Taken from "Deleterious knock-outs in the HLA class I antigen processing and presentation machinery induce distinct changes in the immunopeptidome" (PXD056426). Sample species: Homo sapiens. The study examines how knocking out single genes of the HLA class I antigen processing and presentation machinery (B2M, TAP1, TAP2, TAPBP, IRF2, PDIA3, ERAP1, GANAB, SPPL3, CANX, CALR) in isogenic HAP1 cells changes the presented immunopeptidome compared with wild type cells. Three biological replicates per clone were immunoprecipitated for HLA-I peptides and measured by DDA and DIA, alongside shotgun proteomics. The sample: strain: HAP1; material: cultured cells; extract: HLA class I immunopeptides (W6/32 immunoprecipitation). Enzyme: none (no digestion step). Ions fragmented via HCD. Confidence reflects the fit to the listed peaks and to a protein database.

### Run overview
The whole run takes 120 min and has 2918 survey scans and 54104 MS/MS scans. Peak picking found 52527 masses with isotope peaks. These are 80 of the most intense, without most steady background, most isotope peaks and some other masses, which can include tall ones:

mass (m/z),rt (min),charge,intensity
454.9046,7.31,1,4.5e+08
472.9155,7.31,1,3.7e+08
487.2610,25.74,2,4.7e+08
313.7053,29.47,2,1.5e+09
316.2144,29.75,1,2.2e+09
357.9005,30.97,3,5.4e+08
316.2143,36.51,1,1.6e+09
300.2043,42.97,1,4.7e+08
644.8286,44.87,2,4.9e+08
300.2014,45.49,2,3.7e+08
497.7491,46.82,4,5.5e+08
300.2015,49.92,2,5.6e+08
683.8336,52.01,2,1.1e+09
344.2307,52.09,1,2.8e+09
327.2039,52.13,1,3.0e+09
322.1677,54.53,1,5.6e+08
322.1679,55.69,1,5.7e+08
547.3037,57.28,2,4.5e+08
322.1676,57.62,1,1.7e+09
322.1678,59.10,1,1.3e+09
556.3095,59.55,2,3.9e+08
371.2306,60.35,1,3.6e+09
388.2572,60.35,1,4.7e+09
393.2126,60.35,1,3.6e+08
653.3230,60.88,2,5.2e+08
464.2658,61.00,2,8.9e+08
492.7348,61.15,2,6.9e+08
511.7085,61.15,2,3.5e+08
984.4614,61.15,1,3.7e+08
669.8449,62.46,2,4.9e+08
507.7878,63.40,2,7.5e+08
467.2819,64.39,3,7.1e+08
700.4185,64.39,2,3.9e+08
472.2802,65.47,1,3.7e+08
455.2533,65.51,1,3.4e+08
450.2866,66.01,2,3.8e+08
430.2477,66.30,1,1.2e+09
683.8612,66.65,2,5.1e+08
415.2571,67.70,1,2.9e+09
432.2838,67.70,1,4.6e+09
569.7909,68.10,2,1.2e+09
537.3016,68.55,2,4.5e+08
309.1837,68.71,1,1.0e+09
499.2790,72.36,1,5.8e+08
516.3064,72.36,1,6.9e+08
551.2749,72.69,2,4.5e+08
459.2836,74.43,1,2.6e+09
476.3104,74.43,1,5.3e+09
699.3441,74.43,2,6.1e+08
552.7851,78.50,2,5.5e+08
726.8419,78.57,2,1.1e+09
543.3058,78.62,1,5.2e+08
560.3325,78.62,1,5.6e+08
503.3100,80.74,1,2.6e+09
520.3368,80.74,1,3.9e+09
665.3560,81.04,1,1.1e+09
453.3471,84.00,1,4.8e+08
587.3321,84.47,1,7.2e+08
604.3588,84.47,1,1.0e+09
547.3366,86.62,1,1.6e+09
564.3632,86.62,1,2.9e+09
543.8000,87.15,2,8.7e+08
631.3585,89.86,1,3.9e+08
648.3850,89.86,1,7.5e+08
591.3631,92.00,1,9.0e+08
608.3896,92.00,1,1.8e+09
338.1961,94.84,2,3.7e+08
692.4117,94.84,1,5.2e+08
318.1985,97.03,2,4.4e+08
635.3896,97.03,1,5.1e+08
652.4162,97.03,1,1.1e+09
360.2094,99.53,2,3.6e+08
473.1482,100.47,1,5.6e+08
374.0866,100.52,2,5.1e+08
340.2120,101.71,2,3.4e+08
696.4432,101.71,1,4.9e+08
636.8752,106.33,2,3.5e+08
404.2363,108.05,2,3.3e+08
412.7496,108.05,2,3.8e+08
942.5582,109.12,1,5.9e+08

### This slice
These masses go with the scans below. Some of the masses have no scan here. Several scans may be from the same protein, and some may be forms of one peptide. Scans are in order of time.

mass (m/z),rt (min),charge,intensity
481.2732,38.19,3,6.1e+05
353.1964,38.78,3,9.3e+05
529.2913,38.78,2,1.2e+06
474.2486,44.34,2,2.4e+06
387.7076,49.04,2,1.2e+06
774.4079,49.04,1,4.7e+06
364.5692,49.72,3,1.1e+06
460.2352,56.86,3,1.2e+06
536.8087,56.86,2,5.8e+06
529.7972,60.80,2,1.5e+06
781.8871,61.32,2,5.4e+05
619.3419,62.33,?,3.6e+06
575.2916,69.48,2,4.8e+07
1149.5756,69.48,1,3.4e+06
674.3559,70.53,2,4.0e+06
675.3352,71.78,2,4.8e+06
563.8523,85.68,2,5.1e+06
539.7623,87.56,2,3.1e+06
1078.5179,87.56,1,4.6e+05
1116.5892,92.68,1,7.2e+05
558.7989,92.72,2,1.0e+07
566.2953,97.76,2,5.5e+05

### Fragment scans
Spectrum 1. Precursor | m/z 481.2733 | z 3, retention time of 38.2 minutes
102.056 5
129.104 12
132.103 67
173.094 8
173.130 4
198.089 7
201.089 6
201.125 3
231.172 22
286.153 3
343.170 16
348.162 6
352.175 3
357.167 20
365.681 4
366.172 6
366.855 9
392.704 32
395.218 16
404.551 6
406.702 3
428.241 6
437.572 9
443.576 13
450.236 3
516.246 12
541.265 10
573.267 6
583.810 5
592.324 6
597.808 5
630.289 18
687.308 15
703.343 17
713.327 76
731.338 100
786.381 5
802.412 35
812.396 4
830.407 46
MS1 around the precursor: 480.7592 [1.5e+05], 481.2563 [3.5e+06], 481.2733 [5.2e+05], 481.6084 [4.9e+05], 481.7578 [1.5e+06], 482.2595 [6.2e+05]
Fragment matches: y1 +L (132.103) | y2 +V (231.172) | b2 +RE (286.153) | b8-NH3 2+ (541.265) | b9-NH3 2+ (597.808) | immonium E (102.056)
Matches:
#1 REREERQNIVL | fairly high, 90%
Protein: Vacuole membrane protein 1 (VMP1, Q96GC9)
Probably co-isolated: RETEGGTVL (2+, m/z 481.26): b4 (516.246) | b5 (573.267) | b6 (630.289) | b7 (731.338) | b8 (830.407)

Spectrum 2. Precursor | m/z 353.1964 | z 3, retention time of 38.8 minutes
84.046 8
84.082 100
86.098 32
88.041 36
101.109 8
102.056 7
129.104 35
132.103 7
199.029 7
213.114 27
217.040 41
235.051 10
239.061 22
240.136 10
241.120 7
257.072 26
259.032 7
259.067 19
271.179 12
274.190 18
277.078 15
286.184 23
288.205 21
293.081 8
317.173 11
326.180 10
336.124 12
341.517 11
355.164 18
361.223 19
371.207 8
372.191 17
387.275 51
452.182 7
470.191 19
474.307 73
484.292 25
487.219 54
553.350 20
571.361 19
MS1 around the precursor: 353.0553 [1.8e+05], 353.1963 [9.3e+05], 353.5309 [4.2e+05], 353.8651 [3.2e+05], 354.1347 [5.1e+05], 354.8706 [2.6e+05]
Fragment matches: y1 +L (132.103) | y2 +R (288.205) | y3 +V (387.275) | y4 +S (474.307) | y5 +P (571.361) | y5 2+ (286.184) | b3 +KEN (372.191) | b4 +D (487.219) | y2-NH3 (271.179) | y5-H2O (553.350) | b2-H2O (240.136) | b2-NH3 (241.120) | b3-NH3 (355.164) | b4-NH3 (470.191) | a1 (101.109) | immonium E-H2O (84.046) | immonium K-NH3 (84.082) | immonium L/I (86.098) | immonium D (88.041) | immonium E (102.056)
Matches:
#1 KENDPSVRL | high, 99%
Protein: Integrator complex subunit 4 (INTS4, Q96HW7)

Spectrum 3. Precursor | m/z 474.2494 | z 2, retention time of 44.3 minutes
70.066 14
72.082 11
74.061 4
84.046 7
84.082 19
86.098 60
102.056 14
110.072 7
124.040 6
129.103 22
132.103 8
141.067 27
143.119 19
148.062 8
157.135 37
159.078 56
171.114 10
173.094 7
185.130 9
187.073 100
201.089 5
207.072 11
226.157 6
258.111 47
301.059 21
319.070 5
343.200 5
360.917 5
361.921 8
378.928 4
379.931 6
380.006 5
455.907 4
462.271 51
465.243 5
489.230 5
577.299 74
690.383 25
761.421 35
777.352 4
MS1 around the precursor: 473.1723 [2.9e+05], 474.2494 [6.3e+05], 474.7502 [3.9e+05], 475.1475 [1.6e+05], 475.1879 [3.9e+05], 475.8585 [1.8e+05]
Fragment matches: y1 +L (132.103) | y4 +SRS (462.271) | y5 +D (577.299) | y6 +I (690.383) | y7 +A (761.421) | b2 +GE (187.073) | b3 +A (258.111) | a2 (159.078) | precursor-H2O 2+ (465.243) | AI-CO internal (157.135) | EA-CO internal (173.094) | AI internal (185.130) | EA internal (201.089) | immonium E-H2O (84.046) | immonium L/I (86.098) | immonium E (102.056)
Matches:
#1 GEAIDSRSL | high, 99%
Protein: Ras GTPase-activating-like protein IQGAP2 (IQGAP2, Q13576)

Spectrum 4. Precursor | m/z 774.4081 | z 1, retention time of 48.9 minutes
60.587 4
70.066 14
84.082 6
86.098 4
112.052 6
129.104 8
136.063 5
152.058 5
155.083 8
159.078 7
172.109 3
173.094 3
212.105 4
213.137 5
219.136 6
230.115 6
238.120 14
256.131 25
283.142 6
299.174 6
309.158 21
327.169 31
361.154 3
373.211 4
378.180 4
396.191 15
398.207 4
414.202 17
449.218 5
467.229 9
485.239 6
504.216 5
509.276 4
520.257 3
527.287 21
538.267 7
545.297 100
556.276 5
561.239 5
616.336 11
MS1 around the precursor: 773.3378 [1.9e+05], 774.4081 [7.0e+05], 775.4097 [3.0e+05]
Fragment matches: y2 +SL (219.136) | y6 (545.297) | y7 +A (616.336) | b2 +SA (159.078) | b3 +A (230.115) | b4 +P (327.169) | b6 +GT (485.239) | b7 +A (556.276) | y4-H2O (373.211) | y6-H2O (527.287) | b4-H2O (309.158) | b6-H2O (467.229) | b7-H2O (538.267) | a4 (299.174) | PG internal (155.083) | TA internal (173.094) | PGT-H2O internal (238.120) | PGT internal (256.131) | PGTAS internal (414.202) | immonium P (70.066) | immonium L/I (86.098)
Matches:
#1 SAAPGTASL | fairly high, 95%
Protein: Calcium/calmodulin-dependent protein kinase type IV (CAMK4, Q16566)

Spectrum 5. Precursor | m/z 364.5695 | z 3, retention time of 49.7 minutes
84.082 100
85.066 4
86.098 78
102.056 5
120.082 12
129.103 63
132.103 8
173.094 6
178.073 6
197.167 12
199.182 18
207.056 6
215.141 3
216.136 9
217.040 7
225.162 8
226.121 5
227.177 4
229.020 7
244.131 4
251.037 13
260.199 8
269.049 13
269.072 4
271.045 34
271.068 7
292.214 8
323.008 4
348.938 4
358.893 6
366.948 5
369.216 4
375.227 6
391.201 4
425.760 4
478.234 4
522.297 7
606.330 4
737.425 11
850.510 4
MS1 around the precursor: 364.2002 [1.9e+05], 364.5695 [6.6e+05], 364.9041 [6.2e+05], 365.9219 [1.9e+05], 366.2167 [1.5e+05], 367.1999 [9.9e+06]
Fragment matches: y1 +L (132.103) | y2 +K (260.199) | y3 +D (375.227) | y4 +F (522.297) | y6 +SK (737.425) | y6 2+ (369.216) | y7 +I (850.510) | y7 2+ (425.760) | b2-NH3 (225.162) | precursor-NH3 3+ (358.893) | KFD internal (391.201) | SKFD internal (478.234) | immonium K-NH3 (84.082) | immonium L/I (86.098) | immonium F (120.082)
Matches:
#1 KLISKFDKL | high, 99%
Protein: AT-rich interactive domain-containing protein 1A (ARID1A, O14497)

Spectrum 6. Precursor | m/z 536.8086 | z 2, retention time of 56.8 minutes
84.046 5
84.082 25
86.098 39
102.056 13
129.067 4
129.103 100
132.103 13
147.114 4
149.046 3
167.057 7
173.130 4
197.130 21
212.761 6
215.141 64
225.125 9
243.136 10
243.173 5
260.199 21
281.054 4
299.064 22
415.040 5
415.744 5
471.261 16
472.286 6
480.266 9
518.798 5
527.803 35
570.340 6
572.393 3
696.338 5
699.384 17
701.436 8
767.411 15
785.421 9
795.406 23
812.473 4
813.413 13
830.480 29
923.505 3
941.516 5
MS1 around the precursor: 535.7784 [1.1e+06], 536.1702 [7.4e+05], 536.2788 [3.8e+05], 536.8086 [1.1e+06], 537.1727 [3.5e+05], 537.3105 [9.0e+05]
Fragment matches: y1 +L (132.103) | y2 +K (260.199) | y5 +RGV (572.393) | y6 +E (701.436) | y7 +E (830.480) | y7 2+ (415.744) | y8 2+ +I (472.286) | b2 +EI (243.136) | b7 (813.413) | b8 +K (941.516) | b8 2+ (471.261) | y2-NH3 (243.173) | y7-H2O (812.473) | b2-H2O (225.125) | b6-H2O (696.338) | b7-H2O (795.406) | b8-H2O (923.505) | a1 (102.056) | a2 (215.141) | a7 (785.421) | precursor-H2O 2+ (527.803) | immonium E-H2O (84.046) | immonium K-NH3 (84.082) | immonium L/I (86.098)
Matches:
#1 EIEERGVKL | high, 99%
Protein: Septin-2 (SEPTIN2, Q15019)

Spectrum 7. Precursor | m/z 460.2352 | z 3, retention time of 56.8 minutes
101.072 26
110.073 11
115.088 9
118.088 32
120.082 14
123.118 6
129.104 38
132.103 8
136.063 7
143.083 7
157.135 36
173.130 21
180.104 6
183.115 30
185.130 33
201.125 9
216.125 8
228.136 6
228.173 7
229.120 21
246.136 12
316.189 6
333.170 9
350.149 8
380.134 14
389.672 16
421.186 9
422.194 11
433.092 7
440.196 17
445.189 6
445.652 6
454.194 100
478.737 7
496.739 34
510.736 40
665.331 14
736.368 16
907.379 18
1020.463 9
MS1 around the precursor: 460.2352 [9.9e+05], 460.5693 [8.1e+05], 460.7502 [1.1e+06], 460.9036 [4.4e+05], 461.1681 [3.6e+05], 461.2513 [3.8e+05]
Fragment matches: y1 +V (118.088) | b6 2+ (389.672) | b7 +E (907.379) | b7 2+ (454.194) | b8 +I (1020.463) | b8 2+ (510.736) | y2-H2O (228.136) | y2-NH3 (229.120) | b7-H2O 2+ (445.189) | immonium Q (101.072) | immonium H (110.073)
Matches:
#1 LM(+15.99)DHHQEILQV | high, 99%
Protein: DEP domain-containing protein 1A (DEPDC1, Q5TB30)

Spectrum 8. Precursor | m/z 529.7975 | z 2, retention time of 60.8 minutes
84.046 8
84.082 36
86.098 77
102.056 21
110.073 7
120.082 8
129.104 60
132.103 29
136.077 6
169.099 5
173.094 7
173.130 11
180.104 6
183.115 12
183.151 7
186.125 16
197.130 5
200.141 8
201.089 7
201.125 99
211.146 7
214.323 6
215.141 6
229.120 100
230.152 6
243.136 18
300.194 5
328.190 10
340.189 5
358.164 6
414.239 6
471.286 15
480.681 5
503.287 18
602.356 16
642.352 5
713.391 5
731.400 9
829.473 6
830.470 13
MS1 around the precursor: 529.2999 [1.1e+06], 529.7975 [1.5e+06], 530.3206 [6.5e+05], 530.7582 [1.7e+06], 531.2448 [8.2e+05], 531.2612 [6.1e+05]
Fragment matches: y1 +L (132.103) | y5 (503.287) | y6 +V (602.356) | y7 +E (731.400) | y8 +V (830.470) | b2 +VE (229.120) | b3 +V (328.190) | y7-H2O (713.391) | a2 (201.125) | a3 (300.194) | GK internal (186.125) | EVE internal (358.164) | EVGK internal (414.239) | immonium E-H2O (84.046) | immonium K-NH3 (84.082) | immonium L/I (86.098) | immonium E (102.056)
Matches:
#1 VEVEVGKEGL | high, 99%
Protein: Metal transporter CNNM1 (CNNM1, Q9NRU3)

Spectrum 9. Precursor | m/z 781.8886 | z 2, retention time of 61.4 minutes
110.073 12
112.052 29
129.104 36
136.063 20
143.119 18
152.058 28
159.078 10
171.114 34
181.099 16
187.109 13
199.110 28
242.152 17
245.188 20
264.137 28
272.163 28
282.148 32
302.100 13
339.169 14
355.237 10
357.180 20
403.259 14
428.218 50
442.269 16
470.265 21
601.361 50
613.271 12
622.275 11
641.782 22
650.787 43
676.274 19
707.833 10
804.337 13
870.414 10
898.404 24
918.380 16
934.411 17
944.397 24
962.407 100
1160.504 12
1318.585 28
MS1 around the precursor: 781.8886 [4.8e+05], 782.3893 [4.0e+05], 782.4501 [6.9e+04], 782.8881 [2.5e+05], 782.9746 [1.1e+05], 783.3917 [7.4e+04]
Fragment matches: y2 +LL (245.188) | y4 +TG (403.259) | y6 +PT (601.361) | b6 (676.274) | b7 +Q (804.337) | b9 +GT (962.407) | b11 +PT (1160.504) | b13 +TG (1318.585) | b9-CH4SO (898.404) | b9-H2O (944.397) | b12-H2O 2+ (622.275) | b13-H2O 2+ (650.787) | a9 (934.411) | TGL internal (272.163) | GTPT internal (357.180) | PTTGL internal (470.265)
Matches:
#1 AEM(+15.99)RGDQGTPTTGLL | fairly high, 90%
Protein: Non-structural maintenance of chromosomes element 3 homolog (NSMCE3, Q96MG7)

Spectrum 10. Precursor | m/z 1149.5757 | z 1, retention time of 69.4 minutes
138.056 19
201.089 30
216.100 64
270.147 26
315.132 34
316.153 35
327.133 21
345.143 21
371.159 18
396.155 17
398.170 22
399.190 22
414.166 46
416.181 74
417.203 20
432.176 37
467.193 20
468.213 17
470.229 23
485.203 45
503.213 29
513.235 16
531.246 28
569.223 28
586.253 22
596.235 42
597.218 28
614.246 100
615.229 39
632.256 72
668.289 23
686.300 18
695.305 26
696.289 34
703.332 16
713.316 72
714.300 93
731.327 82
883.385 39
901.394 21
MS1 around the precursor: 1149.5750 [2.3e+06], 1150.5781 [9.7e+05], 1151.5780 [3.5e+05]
Fragment matches: b2 +AE (201.089) | b3 +N (315.132) | b4 +T (416.181) | b5 +S (503.213) | b6 +E (632.256) | b7 +V (731.327) | b5-H2O (485.203) | b6-H2O (614.246) | b6-NH3 (615.229) | b7-H2O (713.316) | b7-NH3 (714.300) | b9-H2O (901.394) | a7 (703.332) | NT internal (216.100) | SEV internal (316.153) | ENT-H2O internal (327.133) | ENT internal (345.143) | TSEV internal (417.203) | ENTS internal (432.176)
Matches:
#1 AENTSEVSTVL | high, 99%
Protein: Serine/threonine-protein kinase N1 (PKN1, Q16512)

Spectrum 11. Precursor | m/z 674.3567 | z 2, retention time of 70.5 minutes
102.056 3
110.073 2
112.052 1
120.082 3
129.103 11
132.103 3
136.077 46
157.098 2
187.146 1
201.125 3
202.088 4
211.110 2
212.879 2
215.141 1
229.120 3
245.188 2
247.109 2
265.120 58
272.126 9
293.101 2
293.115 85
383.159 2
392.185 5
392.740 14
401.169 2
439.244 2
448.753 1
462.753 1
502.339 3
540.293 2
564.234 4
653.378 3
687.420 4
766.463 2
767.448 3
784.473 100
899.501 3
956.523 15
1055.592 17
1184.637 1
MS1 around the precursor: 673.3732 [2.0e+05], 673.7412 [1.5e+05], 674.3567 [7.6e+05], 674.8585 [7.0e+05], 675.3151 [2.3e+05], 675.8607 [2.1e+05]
Fragment matches: y1 +L (132.103) | y2 +L (245.188) | y4 +RT (502.339) | y6 +GQ (687.420) | y7 +P (784.473) | y7 2+ (392.740) | y8 +D (899.501) | y9 +G (956.523) | y10 +V (1055.592) | y11 +E (1184.637) | b2 +YE (293.115) | b3 +V (392.185) | b5 +GD (564.234) | y7-H2O (766.463) | y7-NH3 (767.448) | a2 (265.120) | VG-CO internal (129.103) | VG internal (157.098) | TL-CO internal (187.146) | EV-CO internal (201.125) | EV-H2O internal (211.110) | TL internal (215.141) | EV internal (229.120) | VGD internal (272.126) | EVGD internal (401.169) | PGQR internal (439.244) | PGQRT internal (540.293) | PGQRTL internal (653.378) | immonium E (102.056) | immonium Y (136.077)
Matches:
#1 YEVGDPGQRTLL | high, 99%
Protein: AT-rich interactive domain-containing protein 1A (ARID1A, O14497)

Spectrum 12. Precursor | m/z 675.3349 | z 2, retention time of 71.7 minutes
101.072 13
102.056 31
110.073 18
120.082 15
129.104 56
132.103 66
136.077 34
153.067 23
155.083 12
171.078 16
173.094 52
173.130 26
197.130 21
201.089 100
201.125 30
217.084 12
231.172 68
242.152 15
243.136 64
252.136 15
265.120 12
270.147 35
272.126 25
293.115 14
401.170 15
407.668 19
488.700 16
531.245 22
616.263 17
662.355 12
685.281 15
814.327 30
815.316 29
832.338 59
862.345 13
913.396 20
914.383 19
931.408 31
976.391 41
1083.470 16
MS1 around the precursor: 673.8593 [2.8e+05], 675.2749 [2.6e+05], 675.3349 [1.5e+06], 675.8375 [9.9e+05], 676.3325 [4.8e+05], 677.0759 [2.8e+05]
Against scan 10, this peptide measures about 200.09 Da heavier. Recurring here: that scan's b2. Shifted by that mass: scan 10's b4 to 616.263 (b6 here), b6 to 832.338 (b8 here), b7 to 931.408 (b9 here).
Fragment matches: y1 +L (132.103) | y2 +V (231.172) | b2 +AE (201.089) | b3 +A (272.126) | b4 +E (401.170) | b6 +NT (616.263) | b8 +SE (832.338) | b9 +V (931.408) | b7-H2O (685.281) | b8-H2O (814.327) | b8-NH3 (815.316) | b9-H2O (913.396) | b9-NH3 (914.383) | a2 (173.094) | TV-CO internal (173.130) | TV internal (201.125) | SE internal (217.084) | immonium E (102.056)
Matches:
#1 AEAENTSEVSTVL | high, 99%
Protein: Serine/threonine-protein kinase N1 (PKN1, Q16512)

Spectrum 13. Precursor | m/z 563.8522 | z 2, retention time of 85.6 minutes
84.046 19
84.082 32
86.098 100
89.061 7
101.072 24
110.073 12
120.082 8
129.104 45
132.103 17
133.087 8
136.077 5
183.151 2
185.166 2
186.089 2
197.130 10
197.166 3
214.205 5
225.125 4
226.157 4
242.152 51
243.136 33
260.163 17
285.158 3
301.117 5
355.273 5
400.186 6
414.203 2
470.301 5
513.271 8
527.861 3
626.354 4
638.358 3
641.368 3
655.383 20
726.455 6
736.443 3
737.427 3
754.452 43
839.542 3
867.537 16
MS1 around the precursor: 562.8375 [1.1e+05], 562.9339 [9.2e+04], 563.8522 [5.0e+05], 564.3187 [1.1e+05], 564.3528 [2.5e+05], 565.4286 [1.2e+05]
Fragment matches: y1 +L (132.103) | y2 +Q (260.163) | b3 +KLI (355.273) | b4 +D (470.301) | b6 +GQ (655.383) | b7 +V (754.452) | b8 +I (867.537) | y2-H2O (242.152) | y2-NH3 (243.136) | b6-NH3 (638.358) | b7-H2O (736.443) | b7-NH3 (737.427) | a7 (726.455) | a8 (839.542) | GQ internal (186.089) | GQV internal (285.158) | DGQ internal (301.117) | DGQV internal (400.186) | IDGQ internal (414.203) | immonium Q-NH3 (84.046) | immonium K-NH3 (84.082) | immonium L/I (86.098) | immonium Q (101.072)
Matches:
#1 KLIDGQVIQL | high, 99%
Protein: Zinc finger protein 143 (ZNF143, P52747)

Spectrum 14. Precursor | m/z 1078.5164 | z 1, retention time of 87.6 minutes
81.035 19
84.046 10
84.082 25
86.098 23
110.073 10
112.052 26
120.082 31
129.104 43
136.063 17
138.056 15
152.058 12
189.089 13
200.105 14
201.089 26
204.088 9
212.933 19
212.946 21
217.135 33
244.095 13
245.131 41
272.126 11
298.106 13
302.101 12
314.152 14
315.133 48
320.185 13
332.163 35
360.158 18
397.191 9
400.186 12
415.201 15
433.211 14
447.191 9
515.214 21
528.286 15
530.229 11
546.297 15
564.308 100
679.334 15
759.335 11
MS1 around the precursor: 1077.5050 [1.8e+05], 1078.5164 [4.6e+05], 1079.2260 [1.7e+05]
Fragment matches: y3 +STL (320.185) | y5 +PF (564.308) | y6 +D (679.334) | b2 +AE (201.089) | b3 +A (272.126) | b4 +Q (400.186) | b5 +D (515.214) | b7 +PF (759.335) | y5-H2O (546.297) | PFS-H2O internal (314.152) | AQD internal (315.133) | PFS internal (332.163) | DPF internal (360.158) | PFST internal (433.211) | DPFS internal (447.191) | immonium E-H2O (84.046) | immonium L/I (86.098) | immonium F (120.082)
Matches:
#1 AEAQDPFSTL | high, 99%
Protein: AT-rich interactive domain-containing protein 1A (ARID1A, O14497)

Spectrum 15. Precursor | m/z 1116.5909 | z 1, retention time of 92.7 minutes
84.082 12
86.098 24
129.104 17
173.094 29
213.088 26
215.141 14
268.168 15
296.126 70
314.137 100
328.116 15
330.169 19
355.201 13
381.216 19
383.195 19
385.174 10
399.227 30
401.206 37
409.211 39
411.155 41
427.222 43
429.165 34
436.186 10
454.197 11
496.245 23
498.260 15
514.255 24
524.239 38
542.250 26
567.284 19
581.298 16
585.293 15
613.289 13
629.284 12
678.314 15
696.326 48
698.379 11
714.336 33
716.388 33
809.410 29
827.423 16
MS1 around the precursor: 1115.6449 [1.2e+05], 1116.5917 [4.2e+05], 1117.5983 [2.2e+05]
Fragment matches: y7 (716.388) | b2 +AT (173.094) | b4 +ID (401.206) | b5 +P (498.260) | b6 +D (613.289) | b7 +T (714.336) | b8 +I (827.423) | y7-H2O (698.379) | b7-H2O (696.326) | b8-H2O (809.410) | a6 (585.293) | PDT-H2O internal (296.126) | PDT internal (314.137) | DPD internal (328.116) | TID internal (330.169) | TIDP internal (427.222) | DPDT internal (429.165) | PDTIS internal (514.255) | immonium L/I (86.098)
Matches:
#1 ATIDPDTISAL | high, 99%
Protein: Zinc finger protein 143 (ZNF143, P52747)

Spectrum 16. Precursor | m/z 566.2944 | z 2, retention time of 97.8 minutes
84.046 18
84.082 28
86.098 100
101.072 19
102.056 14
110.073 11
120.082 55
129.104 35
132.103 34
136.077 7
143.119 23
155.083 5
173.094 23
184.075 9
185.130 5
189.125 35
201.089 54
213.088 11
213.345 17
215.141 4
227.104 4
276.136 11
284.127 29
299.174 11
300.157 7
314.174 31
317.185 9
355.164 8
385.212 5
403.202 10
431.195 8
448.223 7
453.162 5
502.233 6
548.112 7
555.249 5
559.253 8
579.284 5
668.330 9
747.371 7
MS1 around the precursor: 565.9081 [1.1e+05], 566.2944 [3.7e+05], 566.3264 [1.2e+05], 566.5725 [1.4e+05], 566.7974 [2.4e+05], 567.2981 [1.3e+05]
Fragment matches: y1 +L (132.103) | y2 +G (189.125) | y3 +Q (317.185) | y7 (747.371) | b2 +AE (201.089) | b3 +I (314.174) | b4 +A (385.212) | b7 +PDA (668.330) | y3-H2O (299.174) | y3-NH3 (300.157) | b6-H2O (579.284) | a2 (173.094) | IA internal (185.130) | PD internal (213.088) | FQ internal (276.136) | APD internal (284.127) | APDA internal (355.164) | PDAF internal (431.195) | PDAFQ internal (559.253) | immonium E-H2O (84.046) | immonium L/I (86.098) | immonium Q (101.072) | immonium E (102.056) | immonium F (120.082)
Matches:
#1 AEIAPDAFQGL | high, 99%
Protein: Slit homolog 1 protein (SLIT1, O75093)

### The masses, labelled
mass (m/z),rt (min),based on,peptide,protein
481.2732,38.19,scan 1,REREERQNIVL,VMP1
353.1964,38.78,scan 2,KENDPSVRL,INTS4
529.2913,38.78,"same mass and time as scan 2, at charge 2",KENDPSVRL,INTS4
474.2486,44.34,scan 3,GEAIDSRSL,IQGAP2
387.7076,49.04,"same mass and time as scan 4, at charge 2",SAAPGTASL,CAMK4
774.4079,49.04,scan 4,SAAPGTASL,CAMK4
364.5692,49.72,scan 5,KLISKFDKL,ARID1A
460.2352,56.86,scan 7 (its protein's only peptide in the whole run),LM(+15.99)DHHQEILQV,DEPDC1 (rests on one peptide)
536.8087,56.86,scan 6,EIEERGVKL,SEPTIN2
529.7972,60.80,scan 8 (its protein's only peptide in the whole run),VEVEVGKEGL,CNNM1 (rests on one peptide)
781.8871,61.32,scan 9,AEM(+15.99)RGDQGTPTTGLL,NSMCE3
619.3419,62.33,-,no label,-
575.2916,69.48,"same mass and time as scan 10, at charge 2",AENTSEVSTVL,PKN1
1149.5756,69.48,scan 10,AENTSEVSTVL,PKN1
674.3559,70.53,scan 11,YEVGDPGQRTLL,ARID1A
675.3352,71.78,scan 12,AEAENTSEVSTVL,PKN1
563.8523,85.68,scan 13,KLIDGQVIQL,ZNF143
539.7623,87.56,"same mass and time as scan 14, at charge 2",AEAQDPFSTL,ARID1A
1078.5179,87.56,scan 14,AEAQDPFSTL,ARID1A
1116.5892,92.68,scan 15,ATIDPDTISAL,ZNF143
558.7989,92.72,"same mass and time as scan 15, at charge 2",ATIDPDTISAL,ZNF143
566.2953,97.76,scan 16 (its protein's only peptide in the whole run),AEIAPDAFQGL,SLIT1 (rests on one peptide)

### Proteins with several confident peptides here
- Scans 5, 11 and 14: 3 peptides of AT-rich interactive domain-containing protein 1A (ARID1A, O14497). These scans cover residues 1734-1745, 1804-1812 and 2097-2106 of its 2285 residues.
- Scans 10 and 12: 2 peptides of Serine/threonine-protein kinase N1 (PKN1, Q16512). These scans cover residues 383-395 of its 942 residues.
- Scans 13 and 15: 2 peptides of Zinc finger protein 143 (ZNF143, P52747). These scans cover residues 71-80 and 174-184 of its 638 residues.